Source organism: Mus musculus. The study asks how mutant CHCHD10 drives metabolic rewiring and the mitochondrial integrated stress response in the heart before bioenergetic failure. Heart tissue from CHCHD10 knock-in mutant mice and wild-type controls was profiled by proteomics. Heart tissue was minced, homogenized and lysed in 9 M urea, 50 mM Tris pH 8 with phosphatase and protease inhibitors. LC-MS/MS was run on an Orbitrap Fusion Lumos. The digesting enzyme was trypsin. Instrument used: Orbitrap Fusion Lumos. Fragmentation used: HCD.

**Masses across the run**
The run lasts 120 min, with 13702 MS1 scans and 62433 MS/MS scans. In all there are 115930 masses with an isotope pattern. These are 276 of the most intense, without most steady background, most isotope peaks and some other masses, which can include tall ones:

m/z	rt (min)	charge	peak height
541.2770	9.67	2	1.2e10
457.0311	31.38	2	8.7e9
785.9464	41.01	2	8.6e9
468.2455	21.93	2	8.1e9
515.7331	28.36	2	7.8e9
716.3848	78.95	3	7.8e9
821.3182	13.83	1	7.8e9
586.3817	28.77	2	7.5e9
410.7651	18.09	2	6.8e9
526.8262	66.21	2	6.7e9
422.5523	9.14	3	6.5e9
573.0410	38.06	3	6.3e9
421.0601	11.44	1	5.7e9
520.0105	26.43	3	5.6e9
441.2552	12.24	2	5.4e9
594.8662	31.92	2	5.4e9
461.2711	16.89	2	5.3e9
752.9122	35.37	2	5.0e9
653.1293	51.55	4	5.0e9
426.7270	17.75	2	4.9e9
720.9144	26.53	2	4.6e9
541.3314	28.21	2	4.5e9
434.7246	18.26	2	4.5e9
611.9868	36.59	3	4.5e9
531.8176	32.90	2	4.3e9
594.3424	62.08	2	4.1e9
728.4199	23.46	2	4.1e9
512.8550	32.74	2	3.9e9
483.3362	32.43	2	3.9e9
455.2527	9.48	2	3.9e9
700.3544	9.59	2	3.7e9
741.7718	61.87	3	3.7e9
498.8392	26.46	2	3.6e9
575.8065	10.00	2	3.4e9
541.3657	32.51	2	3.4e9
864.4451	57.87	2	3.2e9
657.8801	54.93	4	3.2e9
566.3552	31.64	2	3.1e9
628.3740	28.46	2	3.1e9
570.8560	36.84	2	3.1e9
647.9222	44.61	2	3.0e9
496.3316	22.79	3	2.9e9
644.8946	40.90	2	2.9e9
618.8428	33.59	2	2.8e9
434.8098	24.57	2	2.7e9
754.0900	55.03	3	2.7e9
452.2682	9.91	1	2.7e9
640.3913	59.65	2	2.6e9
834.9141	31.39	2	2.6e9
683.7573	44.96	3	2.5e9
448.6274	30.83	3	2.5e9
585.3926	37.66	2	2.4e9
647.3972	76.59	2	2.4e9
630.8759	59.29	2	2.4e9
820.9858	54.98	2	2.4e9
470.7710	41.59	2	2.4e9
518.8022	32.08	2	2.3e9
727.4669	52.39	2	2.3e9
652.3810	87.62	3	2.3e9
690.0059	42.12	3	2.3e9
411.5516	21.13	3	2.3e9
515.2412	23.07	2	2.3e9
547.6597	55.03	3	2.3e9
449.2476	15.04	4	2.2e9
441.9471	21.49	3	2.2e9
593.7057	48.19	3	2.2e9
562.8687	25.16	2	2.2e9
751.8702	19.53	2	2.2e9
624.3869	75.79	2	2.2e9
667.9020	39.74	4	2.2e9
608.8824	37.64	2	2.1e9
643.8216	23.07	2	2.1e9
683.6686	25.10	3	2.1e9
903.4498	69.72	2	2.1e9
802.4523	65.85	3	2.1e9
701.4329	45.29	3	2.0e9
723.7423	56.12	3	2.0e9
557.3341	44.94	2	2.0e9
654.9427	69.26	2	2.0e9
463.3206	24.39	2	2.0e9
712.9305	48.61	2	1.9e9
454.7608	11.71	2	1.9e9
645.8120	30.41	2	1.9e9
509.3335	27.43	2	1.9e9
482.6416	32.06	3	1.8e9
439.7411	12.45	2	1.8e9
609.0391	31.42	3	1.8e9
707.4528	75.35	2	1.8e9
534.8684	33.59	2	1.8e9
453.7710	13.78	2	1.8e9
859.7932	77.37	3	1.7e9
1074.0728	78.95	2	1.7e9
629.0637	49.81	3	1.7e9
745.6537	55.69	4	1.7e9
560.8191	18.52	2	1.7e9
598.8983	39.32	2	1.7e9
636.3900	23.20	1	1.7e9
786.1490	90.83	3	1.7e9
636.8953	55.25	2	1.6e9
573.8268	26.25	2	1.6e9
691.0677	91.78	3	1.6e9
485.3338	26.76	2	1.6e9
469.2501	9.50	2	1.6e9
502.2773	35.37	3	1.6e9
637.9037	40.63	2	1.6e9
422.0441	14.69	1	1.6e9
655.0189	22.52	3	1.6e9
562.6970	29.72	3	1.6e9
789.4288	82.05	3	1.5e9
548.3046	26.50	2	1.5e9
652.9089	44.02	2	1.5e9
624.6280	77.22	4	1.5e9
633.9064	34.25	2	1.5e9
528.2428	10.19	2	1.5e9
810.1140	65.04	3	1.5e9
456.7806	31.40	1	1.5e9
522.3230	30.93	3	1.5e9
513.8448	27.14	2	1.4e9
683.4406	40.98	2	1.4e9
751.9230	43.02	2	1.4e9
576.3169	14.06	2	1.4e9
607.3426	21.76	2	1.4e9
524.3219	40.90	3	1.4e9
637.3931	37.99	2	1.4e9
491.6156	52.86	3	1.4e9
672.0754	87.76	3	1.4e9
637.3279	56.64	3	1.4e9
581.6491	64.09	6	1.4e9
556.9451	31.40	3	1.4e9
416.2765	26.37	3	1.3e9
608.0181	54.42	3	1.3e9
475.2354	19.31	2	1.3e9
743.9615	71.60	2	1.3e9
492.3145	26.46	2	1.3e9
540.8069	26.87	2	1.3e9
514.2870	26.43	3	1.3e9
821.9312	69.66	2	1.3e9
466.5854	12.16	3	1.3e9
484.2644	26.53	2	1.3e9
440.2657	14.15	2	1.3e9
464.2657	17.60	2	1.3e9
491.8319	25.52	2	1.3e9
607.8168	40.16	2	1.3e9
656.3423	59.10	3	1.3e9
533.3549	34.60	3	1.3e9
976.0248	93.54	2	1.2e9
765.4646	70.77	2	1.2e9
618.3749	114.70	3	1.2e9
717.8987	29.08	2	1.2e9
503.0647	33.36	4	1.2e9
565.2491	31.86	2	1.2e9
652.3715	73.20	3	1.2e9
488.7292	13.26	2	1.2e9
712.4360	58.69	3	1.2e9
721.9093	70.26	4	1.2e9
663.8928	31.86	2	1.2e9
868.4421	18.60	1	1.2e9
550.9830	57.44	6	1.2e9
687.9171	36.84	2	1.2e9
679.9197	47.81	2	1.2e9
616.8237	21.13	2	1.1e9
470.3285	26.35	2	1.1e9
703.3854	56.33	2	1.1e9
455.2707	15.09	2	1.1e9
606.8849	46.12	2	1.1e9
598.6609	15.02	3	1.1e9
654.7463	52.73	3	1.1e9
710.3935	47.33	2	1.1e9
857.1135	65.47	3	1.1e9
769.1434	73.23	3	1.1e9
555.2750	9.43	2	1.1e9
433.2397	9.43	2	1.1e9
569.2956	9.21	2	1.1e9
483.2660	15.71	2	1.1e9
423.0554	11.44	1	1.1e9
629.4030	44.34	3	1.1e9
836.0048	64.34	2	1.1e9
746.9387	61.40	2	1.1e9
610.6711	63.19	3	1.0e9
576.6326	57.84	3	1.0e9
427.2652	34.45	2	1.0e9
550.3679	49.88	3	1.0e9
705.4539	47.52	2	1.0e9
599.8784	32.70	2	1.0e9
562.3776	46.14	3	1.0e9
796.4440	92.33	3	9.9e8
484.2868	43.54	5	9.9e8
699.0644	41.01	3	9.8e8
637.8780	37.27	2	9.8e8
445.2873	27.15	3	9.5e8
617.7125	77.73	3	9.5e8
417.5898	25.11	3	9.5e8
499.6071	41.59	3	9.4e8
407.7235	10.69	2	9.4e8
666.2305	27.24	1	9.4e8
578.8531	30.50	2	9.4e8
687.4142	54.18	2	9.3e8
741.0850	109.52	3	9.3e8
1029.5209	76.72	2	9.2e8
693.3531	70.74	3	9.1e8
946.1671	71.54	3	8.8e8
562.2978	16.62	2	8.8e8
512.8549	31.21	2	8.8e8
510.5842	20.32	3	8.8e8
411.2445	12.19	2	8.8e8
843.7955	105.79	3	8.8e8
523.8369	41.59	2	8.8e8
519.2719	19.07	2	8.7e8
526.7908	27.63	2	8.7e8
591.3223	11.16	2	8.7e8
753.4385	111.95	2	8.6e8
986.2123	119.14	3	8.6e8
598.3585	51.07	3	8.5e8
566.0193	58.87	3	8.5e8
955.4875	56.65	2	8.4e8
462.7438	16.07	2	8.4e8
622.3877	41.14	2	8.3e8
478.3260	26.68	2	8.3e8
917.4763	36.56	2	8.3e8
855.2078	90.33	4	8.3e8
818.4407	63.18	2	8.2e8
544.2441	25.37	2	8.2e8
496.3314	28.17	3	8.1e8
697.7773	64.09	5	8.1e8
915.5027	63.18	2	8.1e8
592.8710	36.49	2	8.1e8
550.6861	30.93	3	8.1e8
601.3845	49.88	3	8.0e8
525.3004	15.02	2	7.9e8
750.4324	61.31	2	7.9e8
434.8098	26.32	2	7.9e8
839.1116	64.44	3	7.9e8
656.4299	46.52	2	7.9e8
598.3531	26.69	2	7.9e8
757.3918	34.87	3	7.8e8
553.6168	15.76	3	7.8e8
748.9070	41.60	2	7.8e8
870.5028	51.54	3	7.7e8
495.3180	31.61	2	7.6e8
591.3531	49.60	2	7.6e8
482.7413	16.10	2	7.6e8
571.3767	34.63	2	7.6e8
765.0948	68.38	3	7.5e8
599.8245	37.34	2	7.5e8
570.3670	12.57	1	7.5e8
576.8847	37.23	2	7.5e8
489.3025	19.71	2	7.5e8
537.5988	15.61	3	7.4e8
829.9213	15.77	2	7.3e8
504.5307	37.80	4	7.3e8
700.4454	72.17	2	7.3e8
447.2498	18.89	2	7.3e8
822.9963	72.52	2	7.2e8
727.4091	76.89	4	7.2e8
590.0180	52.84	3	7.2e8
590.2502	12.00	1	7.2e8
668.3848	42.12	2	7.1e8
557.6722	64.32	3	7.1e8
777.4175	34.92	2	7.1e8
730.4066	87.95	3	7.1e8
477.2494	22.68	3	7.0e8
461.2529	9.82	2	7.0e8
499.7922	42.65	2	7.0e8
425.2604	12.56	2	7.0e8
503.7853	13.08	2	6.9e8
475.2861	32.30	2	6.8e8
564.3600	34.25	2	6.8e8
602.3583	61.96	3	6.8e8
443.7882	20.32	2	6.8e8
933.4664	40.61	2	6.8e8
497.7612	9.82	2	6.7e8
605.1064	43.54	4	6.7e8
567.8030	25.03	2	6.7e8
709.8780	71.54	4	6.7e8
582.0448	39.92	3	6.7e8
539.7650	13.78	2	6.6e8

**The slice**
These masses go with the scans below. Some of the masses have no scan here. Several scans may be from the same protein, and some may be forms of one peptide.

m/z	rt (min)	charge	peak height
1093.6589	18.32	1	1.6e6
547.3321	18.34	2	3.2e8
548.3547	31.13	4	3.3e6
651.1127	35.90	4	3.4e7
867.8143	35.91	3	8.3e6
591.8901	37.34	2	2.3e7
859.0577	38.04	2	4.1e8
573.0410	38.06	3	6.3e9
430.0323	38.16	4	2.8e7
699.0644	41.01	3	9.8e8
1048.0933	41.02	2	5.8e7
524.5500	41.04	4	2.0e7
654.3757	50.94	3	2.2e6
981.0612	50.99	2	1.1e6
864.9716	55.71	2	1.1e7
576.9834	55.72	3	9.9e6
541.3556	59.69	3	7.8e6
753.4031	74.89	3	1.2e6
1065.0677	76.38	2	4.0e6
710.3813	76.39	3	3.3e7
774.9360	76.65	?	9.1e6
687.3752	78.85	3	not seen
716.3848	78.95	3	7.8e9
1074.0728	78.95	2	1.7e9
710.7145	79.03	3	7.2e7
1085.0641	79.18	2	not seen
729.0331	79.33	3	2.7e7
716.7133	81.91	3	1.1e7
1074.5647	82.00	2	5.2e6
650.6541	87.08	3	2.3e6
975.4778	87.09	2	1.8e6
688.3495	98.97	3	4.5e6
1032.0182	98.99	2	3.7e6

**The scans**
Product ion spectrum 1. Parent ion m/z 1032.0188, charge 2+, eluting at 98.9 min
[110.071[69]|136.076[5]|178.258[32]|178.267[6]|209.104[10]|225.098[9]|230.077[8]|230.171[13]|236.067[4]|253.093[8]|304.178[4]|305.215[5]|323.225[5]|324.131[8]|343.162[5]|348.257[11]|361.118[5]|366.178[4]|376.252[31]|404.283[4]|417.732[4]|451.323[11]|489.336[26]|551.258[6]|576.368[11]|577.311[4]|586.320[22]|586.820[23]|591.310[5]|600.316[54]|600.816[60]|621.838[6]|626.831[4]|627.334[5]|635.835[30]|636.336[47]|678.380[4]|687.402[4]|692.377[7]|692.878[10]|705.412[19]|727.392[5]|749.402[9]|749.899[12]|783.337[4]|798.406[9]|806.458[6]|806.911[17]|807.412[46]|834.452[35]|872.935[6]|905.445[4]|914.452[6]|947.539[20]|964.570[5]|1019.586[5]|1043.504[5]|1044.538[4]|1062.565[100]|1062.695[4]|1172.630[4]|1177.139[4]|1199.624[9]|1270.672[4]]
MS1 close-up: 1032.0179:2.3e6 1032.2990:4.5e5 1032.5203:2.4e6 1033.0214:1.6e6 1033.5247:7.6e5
Putative peptide: (tmtpro)-AISEELDHALNDMTSI (99%)
Annotation: {"imm(H)": 110.071, "internal HA": 209.104, "internal DH-CO": 225.098, "internal ND": 230.077, "internal DH": 253.093, "cleaved tag": 305.215, "internal DHA": 324.131, "internal LND": 343.162, "a1+": 348.257, "internal NDM": 361.118, "internal LDH": 366.178, "b1+": 376.252, "b2+": 489.336, "b3+": 576.368, "b8-H2O++": 591.310, "b8++": 600.316, "b8++ isotope": 600.816, "b9-H2O++": 626.831, "b9-H2O++ isotope": 627.334, "b9++": 635.835, "b4-H2O+": 687.402, "b10++": 692.377, "b10++ isotope": 692.878, "b4+": 705.412, "b11++": 749.402, "b11++ isotope": 749.899, "b12-NH3++": 798.406, "a5+": 806.458, "b12++": 806.911, "b5+": 834.452, "b6+": 947.539, "b7+": 1062.565, "b8+": 1199.624, "b9+": 1270.672}

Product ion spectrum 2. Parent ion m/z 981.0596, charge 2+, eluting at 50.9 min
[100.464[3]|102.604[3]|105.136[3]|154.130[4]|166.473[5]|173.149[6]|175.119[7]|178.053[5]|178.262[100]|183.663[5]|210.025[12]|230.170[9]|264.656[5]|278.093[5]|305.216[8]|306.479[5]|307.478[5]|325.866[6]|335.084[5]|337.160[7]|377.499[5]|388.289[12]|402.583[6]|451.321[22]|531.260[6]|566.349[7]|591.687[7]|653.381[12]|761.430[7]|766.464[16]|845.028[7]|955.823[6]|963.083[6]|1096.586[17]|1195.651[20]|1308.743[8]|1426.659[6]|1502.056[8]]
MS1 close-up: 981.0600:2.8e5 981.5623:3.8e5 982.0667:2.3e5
Putative peptide: YEEEIK(tmtpro)VLSDK(tmtpro) (99%)
Annotation: {"cleaved tag": 305.216, "y1+": 451.321, "y2+": 566.349, "y3+": 653.381, "y4+": 766.464, "b6+": 1096.586, "b7+": 1195.651, "b8+": 1308.743}

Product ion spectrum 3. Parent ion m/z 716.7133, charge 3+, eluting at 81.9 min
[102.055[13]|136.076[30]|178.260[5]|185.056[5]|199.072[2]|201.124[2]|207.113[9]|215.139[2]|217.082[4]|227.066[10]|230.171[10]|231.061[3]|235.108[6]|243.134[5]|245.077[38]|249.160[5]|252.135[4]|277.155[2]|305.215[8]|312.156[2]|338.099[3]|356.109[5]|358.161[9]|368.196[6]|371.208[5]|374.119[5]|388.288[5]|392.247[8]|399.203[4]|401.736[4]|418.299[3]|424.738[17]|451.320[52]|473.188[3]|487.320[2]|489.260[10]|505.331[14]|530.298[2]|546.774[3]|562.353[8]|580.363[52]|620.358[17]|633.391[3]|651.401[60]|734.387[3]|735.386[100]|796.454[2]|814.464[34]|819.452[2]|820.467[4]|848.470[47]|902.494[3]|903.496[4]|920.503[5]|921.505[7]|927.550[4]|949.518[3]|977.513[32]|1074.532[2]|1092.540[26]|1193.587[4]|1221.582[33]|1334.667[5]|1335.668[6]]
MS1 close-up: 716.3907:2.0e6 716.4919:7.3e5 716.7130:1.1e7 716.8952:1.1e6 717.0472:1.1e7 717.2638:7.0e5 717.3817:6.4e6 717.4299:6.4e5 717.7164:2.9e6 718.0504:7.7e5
Putative peptide: (tmtpro)-SIDDLEDELYAQ(deam)K(tmtpro) (99%)
Annotation: {"imm(E)": 102.055, "imm(Y)": 136.076, "internal YA-CO": 207.113, "internal LE-CO": 215.139, "internal ED-CO": 217.082, "internal ED-H2O": 227.066, "internal DD": 231.061, "internal YA": 235.108, "internal LE": 243.134, "internal ED": 245.077, "internal LY-CO": 249.160, "internal LY": 277.155, "cleaved tag": 305.215, "internal EDE-H2O": 356.109, "internal DLE": 358.161, "internal EDE": 374.119, "b1+": 392.247, "y1+": 451.320, "internal DDLE": 473.188, "b2-H2O+": 487.320, "b2+": 505.331, "y2-H2O+": 562.353, "y2+": 580.363, "b3+": 620.358, "y3-H2O+": 633.391, "y3+": 651.401, "b4+": 735.386, "y4-H2O+": 796.454, "y4+": 814.464, "b5+": 848.470, "y5+": 927.550, "a6+": 949.518, "b6+": 977.513, "b7-H2O+": 1074.532, "b7+": 1092.540, "a8+": 1193.587, "b8+": 1221.582, "b9+": 1334.667, "b9+ isotope": 1335.668}

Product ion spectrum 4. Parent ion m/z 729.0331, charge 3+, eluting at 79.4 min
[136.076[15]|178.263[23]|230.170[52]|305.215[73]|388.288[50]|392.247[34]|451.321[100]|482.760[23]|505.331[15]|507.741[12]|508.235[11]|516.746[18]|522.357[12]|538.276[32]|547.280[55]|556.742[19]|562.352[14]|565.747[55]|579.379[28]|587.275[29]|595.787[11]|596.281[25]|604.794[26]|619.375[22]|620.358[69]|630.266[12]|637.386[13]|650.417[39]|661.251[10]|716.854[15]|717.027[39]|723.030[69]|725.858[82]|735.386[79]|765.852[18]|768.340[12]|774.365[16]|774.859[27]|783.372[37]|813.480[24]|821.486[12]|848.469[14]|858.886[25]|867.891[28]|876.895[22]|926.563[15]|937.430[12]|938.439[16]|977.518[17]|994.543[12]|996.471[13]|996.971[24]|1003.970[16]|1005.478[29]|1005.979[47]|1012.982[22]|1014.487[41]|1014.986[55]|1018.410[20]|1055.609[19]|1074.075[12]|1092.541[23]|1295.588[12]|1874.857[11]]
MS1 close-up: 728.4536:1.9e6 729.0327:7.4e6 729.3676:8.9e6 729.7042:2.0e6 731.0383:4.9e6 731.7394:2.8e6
Compared with scan 3, this peptide measures about 36.96 Da heavier. Shared peaks include that scan's b1+, b2+, b3+, b4+, b5+, b6+ and y1+.
Putative peptide: (tmtpro)-SIDDLEDELYAQK(tmtpro), carrying a calcium ion in place of two protons (+37.947 Da) at an undetermined site (90%)
Annotation: {"imm(Y)": 136.076, "cleaved tag": 305.215, "b1+": 392.247, "y1+": 451.321, "b2+": 505.331, "y2-NH3+": 562.352, "y2+": 579.379, "y7-H2O++": 595.787, "y7-NH3++": 596.281, "y7++": 604.794, "b3+": 620.358, "y3+": 650.417, "y9-H2O++": 716.854, "parent-H2O+++": 723.030, "y9++": 725.858, "b4+": 735.386, "y10-H2O++": 774.365, "y10-NH3++": 774.859, "y10++": 783.372, "y4+": 813.480, "b5+": 848.469, "y5+": 926.563, "b6+": 977.518, "y6+": 1055.609}

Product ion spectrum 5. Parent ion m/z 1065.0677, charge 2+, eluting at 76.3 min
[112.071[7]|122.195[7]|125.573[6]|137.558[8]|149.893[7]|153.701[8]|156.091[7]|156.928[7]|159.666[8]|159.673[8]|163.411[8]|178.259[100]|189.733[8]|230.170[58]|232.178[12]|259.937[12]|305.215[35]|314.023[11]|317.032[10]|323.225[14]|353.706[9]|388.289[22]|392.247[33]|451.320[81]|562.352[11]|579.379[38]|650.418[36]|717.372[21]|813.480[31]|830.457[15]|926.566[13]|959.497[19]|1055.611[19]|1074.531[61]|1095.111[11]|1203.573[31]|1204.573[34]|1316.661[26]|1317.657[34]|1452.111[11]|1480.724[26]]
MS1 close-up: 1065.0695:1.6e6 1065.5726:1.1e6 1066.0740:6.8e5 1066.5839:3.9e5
Putative peptide: (tmtpro)-SIDD(-h2o)LEDELYAQK(tmtpro) (45%) or (tmtpro)-SID(-h2o)DLEDELYAQK(tmtpro) (45%)
Localization is not certain.
Annotation for the first candidate: {"cleaved tag": 305.215, "b1+": 392.247, "y1+": 451.320, "y2-NH3+": 562.352, "y2+": 579.379, "y3+": 650.418, "b4+": 717.372, "y4+": 813.480, "b5+": 830.457, "y5+": 926.566, "b6+": 959.497, "y6+": 1055.611, "b7+": 1074.531, "b8+": 1203.573, "b8+ isotope": 1204.573, "b9+": 1316.661, "b9+ isotope": 1317.657}

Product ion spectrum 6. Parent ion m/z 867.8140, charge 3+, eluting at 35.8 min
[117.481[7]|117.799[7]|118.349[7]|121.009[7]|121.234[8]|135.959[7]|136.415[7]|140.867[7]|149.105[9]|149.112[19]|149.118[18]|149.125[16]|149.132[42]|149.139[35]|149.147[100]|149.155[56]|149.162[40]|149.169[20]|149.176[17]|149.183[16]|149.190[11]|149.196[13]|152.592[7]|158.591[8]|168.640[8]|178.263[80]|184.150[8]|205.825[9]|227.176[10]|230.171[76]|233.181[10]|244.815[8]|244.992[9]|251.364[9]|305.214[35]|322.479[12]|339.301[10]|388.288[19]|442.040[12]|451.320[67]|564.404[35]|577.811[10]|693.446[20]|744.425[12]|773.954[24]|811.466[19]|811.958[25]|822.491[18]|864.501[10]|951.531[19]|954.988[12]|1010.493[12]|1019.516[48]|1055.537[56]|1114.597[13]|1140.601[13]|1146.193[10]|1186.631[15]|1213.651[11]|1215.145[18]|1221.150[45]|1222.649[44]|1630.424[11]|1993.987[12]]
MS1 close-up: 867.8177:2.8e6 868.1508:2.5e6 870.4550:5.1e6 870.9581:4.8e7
Putative peptide: YSQK(tmtpro)EDK(tmtpro)YEEEIK(tmtpro) (99%)
Annotation: {"cleaved tag": 305.214, "y1+": 451.320, "y2+": 564.404, "y3+": 693.446, "b7++": 744.425, "y7++": 773.954, "b4+": 811.466, "y4+": 822.491, "y5+": 951.531, "b10++": 954.988, "b11++": 1019.516, "b6+": 1055.537, "y6+": 1114.597}

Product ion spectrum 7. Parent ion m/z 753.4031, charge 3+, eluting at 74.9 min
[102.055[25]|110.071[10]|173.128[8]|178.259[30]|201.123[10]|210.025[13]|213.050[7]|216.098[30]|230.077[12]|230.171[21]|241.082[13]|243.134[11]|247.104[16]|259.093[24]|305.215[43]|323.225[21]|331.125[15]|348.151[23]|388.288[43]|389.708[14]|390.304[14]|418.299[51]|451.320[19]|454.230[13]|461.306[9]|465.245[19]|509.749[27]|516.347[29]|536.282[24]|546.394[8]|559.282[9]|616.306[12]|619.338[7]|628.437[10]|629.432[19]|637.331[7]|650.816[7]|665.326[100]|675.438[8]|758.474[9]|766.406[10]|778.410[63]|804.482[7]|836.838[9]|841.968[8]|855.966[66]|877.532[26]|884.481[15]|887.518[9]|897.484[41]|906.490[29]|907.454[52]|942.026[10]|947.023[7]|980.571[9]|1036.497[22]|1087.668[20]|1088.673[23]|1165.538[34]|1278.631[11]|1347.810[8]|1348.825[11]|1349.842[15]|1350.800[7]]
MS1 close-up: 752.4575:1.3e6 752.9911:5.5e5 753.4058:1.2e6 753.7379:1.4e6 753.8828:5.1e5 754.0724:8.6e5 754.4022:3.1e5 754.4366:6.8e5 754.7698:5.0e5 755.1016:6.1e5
Putative peptide: (tmtpro)-C(cam)AELEEELK(tmtpro)TVTNN (99%)
Annotation: {"imm(E)": 102.055, "internal TV-CO": 173.128, "internal TV": 201.123, "internal TN": 216.098, "y2-NH3+": 230.077, "internal EE-H2O": 241.082, "internal EL": 243.134, "y2+": 247.104, "internal EE": 259.093, "cleaved tag": 305.215, "y3-NH3+": 331.125, "y3+": 348.151, "b1+": 465.245, "b2+": 536.282, "internal LK(tmtpro)": 546.394, "a3+": 637.331, "b3+": 665.326, "internal ELK(tmtpro)": 675.438, "b4+": 778.410, "internal EELK(tmtpro)": 804.482, "b9++": 855.966, "y13++": 897.484, "b10++": 906.490, "b5+": 907.454, "b11-H2O++": 947.023, "y6+": 980.571, "b6+": 1036.497, "b7+": 1165.538, "b8+": 1278.631}

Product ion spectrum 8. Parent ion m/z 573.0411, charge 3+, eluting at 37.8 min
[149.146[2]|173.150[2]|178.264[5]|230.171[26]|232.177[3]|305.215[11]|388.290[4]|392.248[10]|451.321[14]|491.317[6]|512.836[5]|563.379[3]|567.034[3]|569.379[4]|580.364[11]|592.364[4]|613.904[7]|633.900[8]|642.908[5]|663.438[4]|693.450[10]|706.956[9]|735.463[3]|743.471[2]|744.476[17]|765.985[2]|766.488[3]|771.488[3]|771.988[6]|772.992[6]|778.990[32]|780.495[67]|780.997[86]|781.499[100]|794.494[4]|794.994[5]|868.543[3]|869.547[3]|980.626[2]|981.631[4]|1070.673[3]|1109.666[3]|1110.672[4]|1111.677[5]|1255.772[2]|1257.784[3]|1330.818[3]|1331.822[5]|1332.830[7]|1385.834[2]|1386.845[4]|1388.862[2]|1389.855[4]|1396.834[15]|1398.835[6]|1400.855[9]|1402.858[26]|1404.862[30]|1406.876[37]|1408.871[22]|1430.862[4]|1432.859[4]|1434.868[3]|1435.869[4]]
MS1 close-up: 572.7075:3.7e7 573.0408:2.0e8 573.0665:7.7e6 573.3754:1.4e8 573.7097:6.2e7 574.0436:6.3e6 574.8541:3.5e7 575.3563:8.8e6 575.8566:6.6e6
Putative peptide: (tmtpro)-SVTK(tmtpro)LEK(tmtpro) (90%)
Annotation: {"cleaved tag": 305.215, "b1+": 392.248, "y1+": 451.321, "b2+": 491.317, "b4++": 512.836, "y4++": 563.379, "parent-H2O+++": 567.034, "b5++": 569.379, "y2+": 580.364, "b3+": 592.364, "y5++": 613.904, "b6++": 633.900, "y6++": 663.438, "y3+": 693.450}

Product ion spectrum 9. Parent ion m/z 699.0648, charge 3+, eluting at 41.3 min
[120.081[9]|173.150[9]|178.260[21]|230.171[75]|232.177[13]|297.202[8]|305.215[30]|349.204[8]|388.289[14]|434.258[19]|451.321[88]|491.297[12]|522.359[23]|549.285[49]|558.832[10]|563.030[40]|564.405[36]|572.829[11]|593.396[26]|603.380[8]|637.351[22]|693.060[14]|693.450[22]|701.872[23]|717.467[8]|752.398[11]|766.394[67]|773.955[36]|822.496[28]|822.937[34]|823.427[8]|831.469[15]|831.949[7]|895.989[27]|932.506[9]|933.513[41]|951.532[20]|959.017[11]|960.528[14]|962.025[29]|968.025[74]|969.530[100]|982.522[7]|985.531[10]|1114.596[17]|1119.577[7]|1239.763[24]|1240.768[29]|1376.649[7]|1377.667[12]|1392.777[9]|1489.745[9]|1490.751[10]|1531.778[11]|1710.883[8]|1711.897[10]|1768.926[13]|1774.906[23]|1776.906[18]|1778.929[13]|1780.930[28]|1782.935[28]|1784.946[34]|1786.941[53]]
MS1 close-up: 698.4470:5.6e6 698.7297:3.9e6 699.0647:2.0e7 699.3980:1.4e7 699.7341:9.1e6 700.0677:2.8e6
Compared with scan 6, the neutral mass is about 506.25 Da lighter. Recurring here: that scan's y1+, y2+, y3+, y4+, y5+, y6+ and y7++. Shifted by that mass, divided by the ion's charge: that scan's b6+ to 549.285 (b2+ here), b7++ to 491.297 (b3++ here), b10++ to 701.872 (b6++ here), b11++ to 766.394 (b7++ here).
Putative peptide: (tmtpro)-EDK(tmtpro)YEEEIK(tmtpro) (99%)
Annotation: {"cleaved tag": 305.215, "b1+": 434.258, "y1+": 451.321, "b3++": 491.297, "b2+": 549.285, "y2+": 564.405, "b4++": 572.829, "b5++": 637.351, "parent-H2O+++": 693.060, "y3+": 693.450, "b6++": 701.872, "b7++": 766.394, "y7++": 773.955, "y4+": 822.496, "b8++": 822.937, "y8++": 831.469, "y5+": 951.532, "y6+": 1114.596, "b7+": 1531.778}

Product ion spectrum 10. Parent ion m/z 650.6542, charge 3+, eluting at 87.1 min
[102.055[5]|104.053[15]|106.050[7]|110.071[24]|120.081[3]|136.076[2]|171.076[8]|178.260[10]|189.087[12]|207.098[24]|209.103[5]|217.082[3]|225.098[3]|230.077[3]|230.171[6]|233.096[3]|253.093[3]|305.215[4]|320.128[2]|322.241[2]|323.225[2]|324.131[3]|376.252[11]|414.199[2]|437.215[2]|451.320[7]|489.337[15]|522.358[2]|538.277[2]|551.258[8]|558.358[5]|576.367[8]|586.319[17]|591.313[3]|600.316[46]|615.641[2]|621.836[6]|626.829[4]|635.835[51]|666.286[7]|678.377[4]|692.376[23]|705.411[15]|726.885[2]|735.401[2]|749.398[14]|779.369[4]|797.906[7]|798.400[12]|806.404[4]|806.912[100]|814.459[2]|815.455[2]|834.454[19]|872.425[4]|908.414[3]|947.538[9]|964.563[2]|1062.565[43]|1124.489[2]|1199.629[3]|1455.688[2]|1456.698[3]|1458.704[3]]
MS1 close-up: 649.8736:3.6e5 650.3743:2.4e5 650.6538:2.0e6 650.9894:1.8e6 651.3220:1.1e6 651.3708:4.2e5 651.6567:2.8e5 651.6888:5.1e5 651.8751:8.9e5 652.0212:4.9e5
Compared with scan 1, this peptide measures about 113.08 Da lighter. Shared peaks include scan 1's b6+, b7+, b8+, b8++, b9++, b10++, b11++ and b12++.
Putative peptide: (tmtpro)-AISEELDHALNDMTS (99%)
Annotation: {"imm(E)": 102.055, "imm(M)": 104.053, "y1+": 106.050, "imm(H)": 110.071, "y2-H2O+": 189.087, "y2+": 207.098, "internal HA": 209.103, "internal SE": 217.082, "internal DH-CO": 225.098, "internal ND": 230.077, "internal MT": 233.096, "internal DH": 253.093, "cleaved tag": 305.215, "y3-H2O+": 320.128, "internal DHA": 324.131, "b1+": 376.252, "internal ALND": 414.199, "internal LDHA": 437.215, "b2+": 489.337, "b3-H2O+": 558.358, "b3+": 576.367, "b8-H2O++": 591.313, "b8++": 600.316, "b9-H2O++": 626.829, "b9++": 635.835, "b10++": 692.376, "b4+": 705.411, "b11++": 749.398, "b12-H2O++": 797.906, "b12-NH3++": 798.400, "b12++": 806.912, "b5+": 834.454, "b13++": 872.425, "b6+": 947.538, "b7+": 1062.565, "b8+": 1199.629}

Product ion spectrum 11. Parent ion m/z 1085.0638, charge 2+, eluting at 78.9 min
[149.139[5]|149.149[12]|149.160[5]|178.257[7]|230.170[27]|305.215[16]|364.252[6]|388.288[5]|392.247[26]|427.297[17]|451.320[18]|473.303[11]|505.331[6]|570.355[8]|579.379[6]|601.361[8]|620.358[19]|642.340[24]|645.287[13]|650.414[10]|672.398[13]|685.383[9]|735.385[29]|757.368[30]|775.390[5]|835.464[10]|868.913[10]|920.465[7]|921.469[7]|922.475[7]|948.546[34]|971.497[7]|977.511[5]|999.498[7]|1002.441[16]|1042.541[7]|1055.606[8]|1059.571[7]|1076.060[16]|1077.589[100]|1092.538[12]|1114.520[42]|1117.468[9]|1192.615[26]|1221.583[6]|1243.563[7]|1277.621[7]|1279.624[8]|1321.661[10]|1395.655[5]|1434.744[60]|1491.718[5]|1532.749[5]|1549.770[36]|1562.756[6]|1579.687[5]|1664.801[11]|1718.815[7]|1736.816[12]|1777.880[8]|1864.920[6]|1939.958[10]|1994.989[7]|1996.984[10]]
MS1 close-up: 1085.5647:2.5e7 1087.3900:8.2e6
Putative peptide: no confident match

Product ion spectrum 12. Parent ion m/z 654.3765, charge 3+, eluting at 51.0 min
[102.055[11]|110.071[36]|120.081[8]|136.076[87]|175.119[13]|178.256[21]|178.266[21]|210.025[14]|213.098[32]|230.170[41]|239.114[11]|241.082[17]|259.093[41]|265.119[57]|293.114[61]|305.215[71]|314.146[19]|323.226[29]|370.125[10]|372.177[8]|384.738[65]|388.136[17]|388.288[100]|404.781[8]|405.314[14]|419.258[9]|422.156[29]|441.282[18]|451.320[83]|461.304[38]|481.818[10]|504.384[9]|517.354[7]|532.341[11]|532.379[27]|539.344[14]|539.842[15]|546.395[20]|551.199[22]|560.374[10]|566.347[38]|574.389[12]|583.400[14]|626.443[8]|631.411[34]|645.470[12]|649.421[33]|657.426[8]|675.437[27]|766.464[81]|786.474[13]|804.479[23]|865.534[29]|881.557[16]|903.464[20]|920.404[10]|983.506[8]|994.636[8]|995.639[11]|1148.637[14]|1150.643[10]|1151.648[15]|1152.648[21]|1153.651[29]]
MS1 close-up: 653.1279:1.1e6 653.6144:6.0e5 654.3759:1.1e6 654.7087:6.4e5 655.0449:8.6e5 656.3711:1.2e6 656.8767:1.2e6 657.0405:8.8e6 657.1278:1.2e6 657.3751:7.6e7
Same neutral mass as scan 2, at another charge and at about the same time. Recurring here: scan 2's y1+, y2+ and y4+.
Putative peptide: YEEEIK(tmtpro)VLSDK(tmtpro) (99%)
Annotation: {"imm(E)": 102.055, "imm(Y)": 136.076, "a2+": 265.119, "b2+": 293.114, "cleaved tag": 305.215, "internal EEE-H2O": 370.125, "internal EEI": 372.177, "internal EEE": 388.136, "b3+": 422.156, "y1+": 451.320, "b4+": 551.199, "y2+": 566.347, "y6++": 649.421, "internal EIK(tmtpro)-H2O": 657.426, "internal EIK(tmtpro)": 675.437, "y4+": 766.464, "internal EEIK(tmtpro)": 804.479, "y5+": 865.534}

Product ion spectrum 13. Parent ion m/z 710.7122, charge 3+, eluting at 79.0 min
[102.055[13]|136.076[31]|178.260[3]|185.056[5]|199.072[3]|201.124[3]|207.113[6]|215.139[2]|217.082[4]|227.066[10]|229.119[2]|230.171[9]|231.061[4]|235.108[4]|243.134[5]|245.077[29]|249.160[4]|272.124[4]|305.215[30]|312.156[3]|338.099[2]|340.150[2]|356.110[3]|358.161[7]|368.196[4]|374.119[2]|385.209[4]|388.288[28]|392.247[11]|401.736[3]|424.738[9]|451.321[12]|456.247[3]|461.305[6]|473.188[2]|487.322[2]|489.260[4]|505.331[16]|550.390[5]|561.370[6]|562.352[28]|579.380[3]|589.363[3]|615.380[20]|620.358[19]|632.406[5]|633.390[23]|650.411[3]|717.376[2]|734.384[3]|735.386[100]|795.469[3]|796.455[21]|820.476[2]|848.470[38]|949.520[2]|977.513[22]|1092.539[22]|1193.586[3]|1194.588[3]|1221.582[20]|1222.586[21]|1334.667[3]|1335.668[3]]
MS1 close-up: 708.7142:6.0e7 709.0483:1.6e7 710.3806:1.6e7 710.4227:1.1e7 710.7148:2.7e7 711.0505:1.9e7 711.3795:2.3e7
Putative peptide: no confident match

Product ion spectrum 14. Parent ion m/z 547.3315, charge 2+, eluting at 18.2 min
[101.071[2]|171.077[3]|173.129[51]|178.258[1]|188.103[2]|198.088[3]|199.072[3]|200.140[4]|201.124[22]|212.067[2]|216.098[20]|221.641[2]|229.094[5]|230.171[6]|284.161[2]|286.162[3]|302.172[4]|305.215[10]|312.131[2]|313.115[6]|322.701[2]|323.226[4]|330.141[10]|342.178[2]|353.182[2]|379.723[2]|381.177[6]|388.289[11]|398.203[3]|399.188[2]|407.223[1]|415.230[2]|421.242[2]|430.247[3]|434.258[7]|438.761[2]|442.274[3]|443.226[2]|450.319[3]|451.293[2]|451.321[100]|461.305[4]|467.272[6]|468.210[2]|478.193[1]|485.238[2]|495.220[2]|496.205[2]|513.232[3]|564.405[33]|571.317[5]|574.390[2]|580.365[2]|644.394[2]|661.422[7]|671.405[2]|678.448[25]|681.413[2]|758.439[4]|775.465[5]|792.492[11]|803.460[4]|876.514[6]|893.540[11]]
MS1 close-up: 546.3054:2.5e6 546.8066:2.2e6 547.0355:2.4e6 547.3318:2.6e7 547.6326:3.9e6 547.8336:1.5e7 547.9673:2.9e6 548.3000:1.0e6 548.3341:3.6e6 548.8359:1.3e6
Putative peptide: TVTNNLK(tmtpro) (98%)
Annotation: {"a2+": 173.129, "internal TN-CO": 188.103, "internal TN-H2O": 198.088, "b2+": 201.124, "internal TN": 216.098, "internal NN": 229.094, "b3-H2O+": 284.161, "b3+": 302.172, "cleaved tag": 305.215, "internal TNN-H2O": 312.131, "internal TNN": 330.141, "internal NNL": 342.178, "b4-H2O+": 398.203, "b4-NH3+": 399.188, "y5-NH3++": 438.761, "internal TNNL": 443.226, "y1+": 451.321, "b5-NH3+": 513.232, "y2+": 564.405, "y3-NH3+": 661.422, "y3+": 678.448, "y4-NH3+": 775.465, "y4+": 792.492, "y5-NH3+": 876.514, "y5+": 893.540}

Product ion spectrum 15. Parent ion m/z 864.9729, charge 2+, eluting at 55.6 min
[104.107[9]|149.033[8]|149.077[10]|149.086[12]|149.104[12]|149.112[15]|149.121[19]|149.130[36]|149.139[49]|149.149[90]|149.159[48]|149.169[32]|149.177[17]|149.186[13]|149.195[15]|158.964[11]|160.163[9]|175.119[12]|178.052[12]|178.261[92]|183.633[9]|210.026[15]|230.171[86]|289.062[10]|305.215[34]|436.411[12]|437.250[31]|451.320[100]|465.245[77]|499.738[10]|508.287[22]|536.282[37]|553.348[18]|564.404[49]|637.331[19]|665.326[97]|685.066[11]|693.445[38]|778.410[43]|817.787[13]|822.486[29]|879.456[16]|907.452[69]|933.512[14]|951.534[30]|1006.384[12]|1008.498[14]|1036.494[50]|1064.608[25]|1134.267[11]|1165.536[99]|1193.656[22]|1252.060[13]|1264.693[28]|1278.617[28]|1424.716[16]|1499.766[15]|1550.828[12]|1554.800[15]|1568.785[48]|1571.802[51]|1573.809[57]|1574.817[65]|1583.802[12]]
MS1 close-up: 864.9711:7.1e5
Against scan 7, the neutral mass is about 529.26 Da lighter. Recurring here: that scan's b1+, b2+, b3+, b4+, b5+, b6+, b7+ and b8+. Shifted by that mass: that scan's y6+ to 451.320 (y1+ here).
Putative peptide: (tmtpro)-C(cam)AELEEELK(tmtpro) (99%)
Annotation: {"cleaved tag": 305.215, "a1+": 437.250, "y1+": 451.320, "b1+": 465.245, "a2+": 508.287, "b2+": 536.282, "y2+": 564.404, "a3+": 637.331, "b3+": 665.326, "y3+": 693.445, "b4+": 778.410, "y4+": 822.486, "a5+": 879.456, "b5+": 907.452, "y5-H2O+": 933.512, "y5+": 951.534, "a6+": 1008.498, "b6+": 1036.494, "y6+": 1064.608, "b7+": 1165.536, "y7+": 1193.656, "y8+": 1264.693, "b8+": 1278.617}

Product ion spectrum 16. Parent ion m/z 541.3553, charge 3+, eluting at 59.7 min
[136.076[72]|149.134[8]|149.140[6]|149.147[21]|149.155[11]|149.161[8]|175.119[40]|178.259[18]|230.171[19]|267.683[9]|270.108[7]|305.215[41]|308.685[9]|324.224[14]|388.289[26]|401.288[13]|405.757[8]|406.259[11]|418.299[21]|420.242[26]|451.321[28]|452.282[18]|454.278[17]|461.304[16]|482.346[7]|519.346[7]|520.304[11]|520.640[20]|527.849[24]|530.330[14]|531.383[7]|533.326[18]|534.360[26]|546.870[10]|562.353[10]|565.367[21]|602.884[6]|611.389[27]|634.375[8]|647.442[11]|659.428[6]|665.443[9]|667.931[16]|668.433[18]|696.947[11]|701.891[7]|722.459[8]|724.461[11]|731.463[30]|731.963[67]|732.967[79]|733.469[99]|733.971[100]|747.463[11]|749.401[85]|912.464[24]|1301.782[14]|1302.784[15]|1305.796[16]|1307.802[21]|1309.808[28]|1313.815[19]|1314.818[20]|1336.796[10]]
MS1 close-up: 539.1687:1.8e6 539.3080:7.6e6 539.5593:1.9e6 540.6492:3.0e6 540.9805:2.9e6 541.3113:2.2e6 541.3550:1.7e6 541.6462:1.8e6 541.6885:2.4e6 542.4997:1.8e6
Putative peptide: (tmtpro)-LIK(tmtpro)EELIR (90%)
Annotation: {"y1+": 175.119, "cleaved tag": 305.215, "y3+": 401.288, "b1+": 418.299, "b3++": 482.346, "y4+": 530.330, "b2+": 531.383, "b4++": 546.870, "y7++": 602.884, "b5++": 611.389, "b6++": 667.931, "b6++ isotope": 668.433}

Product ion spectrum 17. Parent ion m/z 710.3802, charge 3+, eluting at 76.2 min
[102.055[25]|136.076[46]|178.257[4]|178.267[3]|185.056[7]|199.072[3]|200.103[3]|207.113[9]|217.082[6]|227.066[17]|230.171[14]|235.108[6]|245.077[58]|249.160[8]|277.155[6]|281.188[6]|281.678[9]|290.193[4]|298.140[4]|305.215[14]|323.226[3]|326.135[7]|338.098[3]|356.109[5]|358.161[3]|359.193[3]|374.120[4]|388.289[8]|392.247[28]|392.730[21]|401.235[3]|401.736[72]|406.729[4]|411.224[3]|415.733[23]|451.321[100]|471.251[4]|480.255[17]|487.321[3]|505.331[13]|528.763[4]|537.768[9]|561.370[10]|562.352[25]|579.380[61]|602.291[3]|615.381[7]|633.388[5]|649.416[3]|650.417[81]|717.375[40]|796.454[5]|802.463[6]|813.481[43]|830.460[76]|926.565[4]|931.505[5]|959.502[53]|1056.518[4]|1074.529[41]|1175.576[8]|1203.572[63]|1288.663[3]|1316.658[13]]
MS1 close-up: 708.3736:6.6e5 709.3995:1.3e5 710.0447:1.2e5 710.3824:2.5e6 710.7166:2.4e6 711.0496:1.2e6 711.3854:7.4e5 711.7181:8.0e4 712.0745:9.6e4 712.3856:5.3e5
Putative peptide: (tmtpro)-SIDD(-h2o)LEDELYAQK(tmtpro) (45%) or (tmtpro)-SID(-h2o)DLEDELYAQK(tmtpro) (45%)
Localization is not certain.
Annotation for the first candidate: {"imm(E)": 102.055, "imm(Y)": 136.076, "internal AQ": 200.103, "internal YA-CO": 207.113, "internal ED-CO": 217.082, "internal ED-H2O": 227.066, "internal YA": 235.108, "internal ED": 245.077, "internal LY-CO": 249.160, "internal LY": 277.155, "y2-NH3++": 281.678, "y2++": 290.193, "cleaved tag": 305.215, "internal IDD(-h2o)": 326.135, "internal EDE-H2O": 356.109, "internal LED": 358.161, "internal EDE": 374.120, "b1+": 392.247, "y1+": 451.321, "b2-H2O+": 487.321, "b2+": 505.331, "y2-H2O+": 561.370, "y2-NH3+": 562.352, "y2+": 579.380, "y3-NH3+": 633.388, "y3+": 650.417, "b4+": 717.375, "y4-NH3+": 796.454, "a5+": 802.463, "y4+": 813.481, "b5+": 830.460, "y5+": 926.565, "a6+": 931.505, "b6+": 959.502, "b7-H2O+": 1056.518, "b7+": 1074.529, "a8+": 1175.576, "b8+": 1203.572, "a9+": 1288.663, "b9+": 1316.658}

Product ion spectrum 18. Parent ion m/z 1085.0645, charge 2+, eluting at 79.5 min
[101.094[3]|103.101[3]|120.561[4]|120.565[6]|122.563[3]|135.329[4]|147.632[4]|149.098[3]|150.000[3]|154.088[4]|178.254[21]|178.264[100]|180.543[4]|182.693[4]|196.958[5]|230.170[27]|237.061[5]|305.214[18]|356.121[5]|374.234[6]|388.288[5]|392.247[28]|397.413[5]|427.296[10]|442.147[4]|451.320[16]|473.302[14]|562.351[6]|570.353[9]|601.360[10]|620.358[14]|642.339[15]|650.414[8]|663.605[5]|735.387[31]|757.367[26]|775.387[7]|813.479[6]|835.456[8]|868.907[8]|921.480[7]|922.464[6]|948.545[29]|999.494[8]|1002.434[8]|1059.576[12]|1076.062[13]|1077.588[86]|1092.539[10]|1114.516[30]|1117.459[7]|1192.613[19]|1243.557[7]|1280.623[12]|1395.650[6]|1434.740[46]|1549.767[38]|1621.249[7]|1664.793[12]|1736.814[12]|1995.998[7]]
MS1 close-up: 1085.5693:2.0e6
Compared with scan 4, the neutral mass is about 15.96 Da lighter. Shared peaks include that scan's b1+, b3+, b4+, y1+, y3+ and y4+. Shifted by that mass, divided by the ion's charge: that scan's y10++ to 775.387.
Putative peptide: (tmtpro)-SIDDLEDELYAQK(tmtpro) plus a sodium ion in place of a proton (+21.982 Da), site not determined (90%)
Annotation: {"cleaved tag": 305.214, "b1+": 392.247, "y1+": 451.320, "y2-NH3+": 562.351, "b3+": 620.358, "y3+": 650.414, "b4+": 735.387, "y10++": 775.387, "y4+": 813.479, "y6-H2O+": 1059.576, "parent-H2O++": 1076.062, "y6+": 1077.588, "b7+": 1092.539, "y7+": 1192.613, "b8+": 1243.557, "y9+": 1434.740, "y10+": 1549.767, "y11+": 1664.793}

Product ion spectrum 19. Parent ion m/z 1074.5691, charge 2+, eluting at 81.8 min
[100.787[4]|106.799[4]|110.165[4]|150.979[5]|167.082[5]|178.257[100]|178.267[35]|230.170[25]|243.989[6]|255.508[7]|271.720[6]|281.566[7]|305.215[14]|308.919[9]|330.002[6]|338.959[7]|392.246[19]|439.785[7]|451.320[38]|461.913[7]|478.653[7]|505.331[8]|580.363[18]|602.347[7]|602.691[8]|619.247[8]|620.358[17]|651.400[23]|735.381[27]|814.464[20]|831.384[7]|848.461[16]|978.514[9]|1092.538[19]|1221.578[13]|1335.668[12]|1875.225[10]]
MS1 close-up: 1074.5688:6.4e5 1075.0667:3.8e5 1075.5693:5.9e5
Same neutral mass as scan 3, at another charge and at about the same time. Recurring here: scan 3's b4+, b5+, b7+, b8+, y1+, y2+, y3+ and y4+.
Putative peptide: (tmtpro)-SIDDLEDELYAQ(deam)K(tmtpro) (99%)
Annotation: {"cleaved tag": 305.215, "b1+": 392.246, "y1+": 451.320, "b2+": 505.331, "y2+": 580.363, "b3-H2O+": 602.347, "b3+": 620.358, "y3+": 651.400, "b4+": 735.381, "y4+": 814.464, "b5+": 848.461, "b7+": 1092.538, "b8+": 1221.578}

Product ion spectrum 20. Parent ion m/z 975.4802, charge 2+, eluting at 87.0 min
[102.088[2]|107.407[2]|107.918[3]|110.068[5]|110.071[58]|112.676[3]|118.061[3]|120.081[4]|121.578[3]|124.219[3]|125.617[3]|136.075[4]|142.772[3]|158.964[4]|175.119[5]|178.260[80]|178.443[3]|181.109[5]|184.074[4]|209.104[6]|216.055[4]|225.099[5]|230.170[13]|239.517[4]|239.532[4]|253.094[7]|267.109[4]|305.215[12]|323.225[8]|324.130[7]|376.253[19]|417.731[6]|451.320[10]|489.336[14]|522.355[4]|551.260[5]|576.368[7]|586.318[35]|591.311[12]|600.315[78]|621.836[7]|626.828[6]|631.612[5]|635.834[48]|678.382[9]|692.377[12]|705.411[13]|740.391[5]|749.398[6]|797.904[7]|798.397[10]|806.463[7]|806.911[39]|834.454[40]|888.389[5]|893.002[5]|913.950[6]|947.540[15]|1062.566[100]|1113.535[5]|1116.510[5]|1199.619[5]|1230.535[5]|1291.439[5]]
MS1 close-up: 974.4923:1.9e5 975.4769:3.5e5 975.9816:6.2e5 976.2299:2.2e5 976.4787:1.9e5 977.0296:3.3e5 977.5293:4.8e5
Same neutral mass as scan 10, in a different charge state and at about the same time. The peaks in common include that scan's b6+, b7+, b8+, b8++, b9++, b10++, b11++ and b12++.
Putative peptide: (tmtpro)-AISEELDHALNDMTS (99%)
Annotation: {"imm(H)": 110.071, "internal HA-CO": 181.109, "internal HA": 209.104, "internal DH-CO": 225.099, "internal DH": 253.094, "cleaved tag": 305.215, "internal DHA": 324.130, "b1+": 376.253, "b2+": 489.336, "b3+": 576.368, "b8-H2O++": 591.311, "b8++": 600.315, "b9-H2O++": 626.828, "b9++": 635.834, "b10++": 692.377, "b4+": 705.411, "b11-H2O++": 740.391, "b11++": 749.398, "b12-H2O++": 797.904, "b12-NH3++": 798.397, "a5+": 806.463, "b12++": 806.911, "b5+": 834.454, "y8+": 888.389, "b14-H2O++": 913.950, "b6+": 947.540, "b7+": 1062.566, "y10+": 1116.510, "b8+": 1199.619}

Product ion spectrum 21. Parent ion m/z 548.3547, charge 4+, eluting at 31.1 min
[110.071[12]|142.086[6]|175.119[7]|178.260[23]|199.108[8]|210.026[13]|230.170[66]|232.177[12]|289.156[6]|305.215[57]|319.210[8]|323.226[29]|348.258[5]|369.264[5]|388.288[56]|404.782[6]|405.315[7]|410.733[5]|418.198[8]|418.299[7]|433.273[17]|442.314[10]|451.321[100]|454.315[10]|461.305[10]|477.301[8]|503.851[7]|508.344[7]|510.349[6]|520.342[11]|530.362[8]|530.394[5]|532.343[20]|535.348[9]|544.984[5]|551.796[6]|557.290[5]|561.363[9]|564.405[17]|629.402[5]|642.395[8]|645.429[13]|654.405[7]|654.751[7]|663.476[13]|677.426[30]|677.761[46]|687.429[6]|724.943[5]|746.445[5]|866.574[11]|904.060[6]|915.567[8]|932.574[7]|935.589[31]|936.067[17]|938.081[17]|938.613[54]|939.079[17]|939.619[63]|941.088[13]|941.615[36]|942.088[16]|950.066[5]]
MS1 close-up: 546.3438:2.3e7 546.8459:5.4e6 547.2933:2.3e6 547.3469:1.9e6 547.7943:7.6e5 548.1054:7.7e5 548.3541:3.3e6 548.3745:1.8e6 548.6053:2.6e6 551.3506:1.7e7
Putative peptide: (tmtpro)-K(tmtpro)AVVDADK(tmtpro)K(tmtpro) (99%)
Annotation: {"cleaved tag": 305.215, "b1++": 369.264, "b2++": 404.782, "y2++": 442.314, "y1+": 451.321, "b3++": 454.315, "b4++": 503.851, "y4++": 535.348, "b5++": 561.363, "y6++": 642.395}

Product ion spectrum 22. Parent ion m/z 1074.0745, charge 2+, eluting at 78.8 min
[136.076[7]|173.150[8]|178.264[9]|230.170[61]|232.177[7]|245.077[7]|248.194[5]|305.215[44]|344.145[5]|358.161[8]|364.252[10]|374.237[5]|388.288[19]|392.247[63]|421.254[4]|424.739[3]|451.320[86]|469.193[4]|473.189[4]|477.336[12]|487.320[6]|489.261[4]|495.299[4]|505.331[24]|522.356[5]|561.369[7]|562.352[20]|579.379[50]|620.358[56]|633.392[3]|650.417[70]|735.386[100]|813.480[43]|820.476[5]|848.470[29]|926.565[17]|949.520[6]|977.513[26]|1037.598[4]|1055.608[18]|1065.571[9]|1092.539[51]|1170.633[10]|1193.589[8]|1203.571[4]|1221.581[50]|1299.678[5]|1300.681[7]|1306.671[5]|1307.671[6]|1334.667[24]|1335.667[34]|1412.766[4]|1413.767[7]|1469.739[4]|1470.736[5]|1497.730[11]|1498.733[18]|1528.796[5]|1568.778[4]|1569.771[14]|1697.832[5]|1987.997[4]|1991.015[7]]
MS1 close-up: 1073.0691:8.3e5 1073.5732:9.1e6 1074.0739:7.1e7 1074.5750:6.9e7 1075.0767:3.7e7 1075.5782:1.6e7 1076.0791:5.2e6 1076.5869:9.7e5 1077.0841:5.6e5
Relative to scan 3, the neutral mass is about 0.98 Da lighter. Recurring here: scan 3's b3+, b4+, b5+, b6+, b7+, b8+, b9+ and y1+. Shifted by that mass: scan 3's y2+ to 579.379, y3+ to 650.417, y4+ to 813.480, y5+ to 926.565.
Putative peptide: (tmtpro)-SIDDLEDELYAQK(tmtpro) (99%)
Annotation: {"imm(Y)": 136.076, "internal ED": 245.077, "cleaved tag": 305.215, "internal IDD": 344.145, "internal DLE": 358.161, "a1+": 364.252, "b1+": 392.247, "y1+": 451.320, "internal DDLE": 473.189, "a2+": 477.336, "b2-H2O+": 487.320, "b2+": 505.331, "y2-H2O+": 561.369, "y2-NH3+": 562.352, "y2+": 579.379, "b3+": 620.358, "y3-NH3+": 633.392, "y3+": 650.417, "b4+": 735.386, "y4+": 813.480, "a5+": 820.476, "b5+": 848.470, "y5+": 926.565, "a6+": 949.520, "b6+": 977.513, "y6-H2O+": 1037.598, "y6+": 1055.608, "b7+": 1092.539, "y7+": 1170.633, "a8+": 1193.589, "b8-H2O+": 1203.571, "b8+": 1221.581, "y8+": 1299.678, "y8+ isotope": 1300.681, "a9+": 1306.671, "a9+ isotope": 1307.671, "b9+": 1334.667, "b9+ isotope": 1335.667, "y9+": 1412.766, "y9+ isotope": 1413.767, "a10+": 1469.739, "a10+ isotope": 1470.736, "b10+": 1497.730, "b10+ isotope": 1498.733, "b11+": 1568.778}

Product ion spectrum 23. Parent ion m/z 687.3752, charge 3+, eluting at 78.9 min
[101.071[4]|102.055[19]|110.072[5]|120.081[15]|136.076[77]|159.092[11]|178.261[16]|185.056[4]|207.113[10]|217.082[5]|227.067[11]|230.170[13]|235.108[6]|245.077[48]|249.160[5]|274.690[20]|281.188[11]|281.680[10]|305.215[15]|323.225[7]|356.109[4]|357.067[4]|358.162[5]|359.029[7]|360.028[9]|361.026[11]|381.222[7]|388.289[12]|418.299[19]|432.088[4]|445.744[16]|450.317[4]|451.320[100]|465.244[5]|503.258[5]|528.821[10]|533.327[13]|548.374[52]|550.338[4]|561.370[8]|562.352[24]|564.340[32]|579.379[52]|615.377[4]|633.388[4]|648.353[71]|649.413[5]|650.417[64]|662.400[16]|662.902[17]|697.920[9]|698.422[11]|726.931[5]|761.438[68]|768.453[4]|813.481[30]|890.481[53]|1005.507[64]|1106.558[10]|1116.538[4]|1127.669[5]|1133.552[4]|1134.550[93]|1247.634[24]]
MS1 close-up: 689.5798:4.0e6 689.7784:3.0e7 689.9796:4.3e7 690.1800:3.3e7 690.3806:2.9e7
Relative to scan 22, the neutral mass is about 87.03 Da lighter. Shared peaks include scan 22's y1+, y2+, y3+ and y4+. Shifted by that mass: that scan's b2+ to 418.299 (b1+ here), b3+ to 533.327 (b2+ here), b4+ to 648.353 (b3+ here), b5+ to 761.438 (b4+ here), b6+ to 890.481 (b5+ here).
Putative peptide: (tmtpro)-IDDLEDELYAQK(tmtpro) (99%)
Annotation: {"imm(Q)": 101.071, "imm(E)": 102.055, "imm(Y)": 136.076, "internal YA-CO": 207.113, "internal ED-CO": 217.082, "internal ED-H2O": 227.067, "internal YA": 235.108, "internal ED": 245.077, "y2-NH3++": 281.680, "cleaved tag": 305.215, "internal DLE": 358.162, "b1+": 418.299, "y1+": 451.320, "b2+": 533.327, "y2-H2O+": 561.370, "y2-NH3+": 562.352, "y2+": 579.379, "y3-NH3+": 633.388, "b3+": 648.353, "y3+": 650.417, "b4+": 761.438, "y4+": 813.481, "b5+": 890.481, "b6+": 1005.507, "a7+": 1106.558, "b7-H2O+": 1116.538, "b7+": 1134.550, "b8+": 1247.634}

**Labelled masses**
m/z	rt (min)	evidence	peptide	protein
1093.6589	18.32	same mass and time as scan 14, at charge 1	TVTNNLK(tmtpro)	Tpm1
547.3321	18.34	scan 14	TVTNNLK(tmtpro)	Tpm1
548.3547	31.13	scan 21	(tmtpro)-K(tmtpro)AVVDADK(tmtpro)K(tmtpro)	Ddx46
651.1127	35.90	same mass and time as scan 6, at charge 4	YSQK(tmtpro)EDK(tmtpro)YEEEIK(tmtpro)	Tpm1 (or a close relative)
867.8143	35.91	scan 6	YSQK(tmtpro)EDK(tmtpro)YEEEIK(tmtpro)	Tpm1 (or a close relative)
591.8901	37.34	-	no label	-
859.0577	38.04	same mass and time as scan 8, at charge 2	(tmtpro)-SVTK(tmtpro)LEK(tmtpro)	Tpm1
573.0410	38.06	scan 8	(tmtpro)-SVTK(tmtpro)LEK(tmtpro)	Tpm1
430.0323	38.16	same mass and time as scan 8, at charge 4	(tmtpro)-SVTK(tmtpro)LEK(tmtpro)	Tpm1
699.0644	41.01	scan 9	(tmtpro)-EDK(tmtpro)YEEEIK(tmtpro)	Tpm1 (or a close relative)
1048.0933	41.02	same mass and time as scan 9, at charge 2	(tmtpro)-EDK(tmtpro)YEEEIK(tmtpro)	Tpm1 (or a close relative)
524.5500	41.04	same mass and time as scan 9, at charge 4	(tmtpro)-EDK(tmtpro)YEEEIK(tmtpro)	Tpm1 (or a close relative)
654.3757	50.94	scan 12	YEEEIK(tmtpro)VLSDK(tmtpro)	Tpm1
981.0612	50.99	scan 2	YEEEIK(tmtpro)VLSDK(tmtpro)	Tpm1
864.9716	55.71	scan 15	(tmtpro)-C(cam)AELEEELK(tmtpro)	Tpm1
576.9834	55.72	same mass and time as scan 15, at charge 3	(tmtpro)-C(cam)AELEEELK(tmtpro)	Tpm1
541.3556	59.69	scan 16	(tmtpro)-LIK(tmtpro)EELIR	Ddx46
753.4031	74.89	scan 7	(tmtpro)-C(cam)AELEEELK(tmtpro)TVTNN	Tpm1
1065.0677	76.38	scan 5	(tmtpro)-SIDD(-h2o)LEDELYAQK(tmtpro) (site uncertain)	Tpm1
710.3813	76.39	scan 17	(tmtpro)-SIDD(-h2o)LEDELYAQK(tmtpro) (site uncertain)	Tpm1
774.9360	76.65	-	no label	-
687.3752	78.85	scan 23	(tmtpro)-IDDLEDELYAQK(tmtpro)	Tpm1 (or a close relative)
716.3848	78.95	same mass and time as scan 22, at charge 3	(tmtpro)-SIDDLEDELYAQK(tmtpro)	Tpm1
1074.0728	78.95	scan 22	(tmtpro)-SIDDLEDELYAQK(tmtpro)	Tpm1
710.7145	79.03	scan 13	no label	-
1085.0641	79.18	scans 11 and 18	(tmtpro)-SIDDLEDELYAQK(tmtpro) and a sodium ion in place of a proton (+21.982 Da), position not fixed by the fragments	Tpm1
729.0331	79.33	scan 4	(tmtpro)-SIDDLEDELYAQK(tmtpro) plus a calcium ion in place of two protons (+37.947 Da), site not determined	Tpm1
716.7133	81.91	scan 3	(tmtpro)-SIDDLEDELYAQ(deam)K(tmtpro)	Tpm1
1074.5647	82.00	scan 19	(tmtpro)-SIDDLEDELYAQ(deam)K(tmtpro)	Tpm1
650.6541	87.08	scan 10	(tmtpro)-AISEELDHALNDMTS	Tpm1
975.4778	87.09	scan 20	(tmtpro)-AISEELDHALNDMTS	Tpm1
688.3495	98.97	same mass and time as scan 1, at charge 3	(tmtpro)-AISEELDHALNDMTSI	Tpm1
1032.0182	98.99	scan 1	(tmtpro)-AISEELDHALNDMTSI	Tpm1

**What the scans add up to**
- Scans 1, 2, 3, 4, 5, 6, 7, 8, 9, 10, 12, 14, 15, 17, 18, 19, 20, 22 and 23: 11 peptides of Tropomyosin alpha-1 chain (Tpm1, P58771). These scans cover residues 190-205, 214-231, 245-264 and 269-284 of its 284 residues. 3 of the peptides could also come from a close relative.
- Scans 16 and 21: 2 peptides of Probable ATP-dependent RNA helicase DDX46 (Ddx46, Q569Z5). These scans cover residues 272-280 and 1009-1016 of its 1032 residues.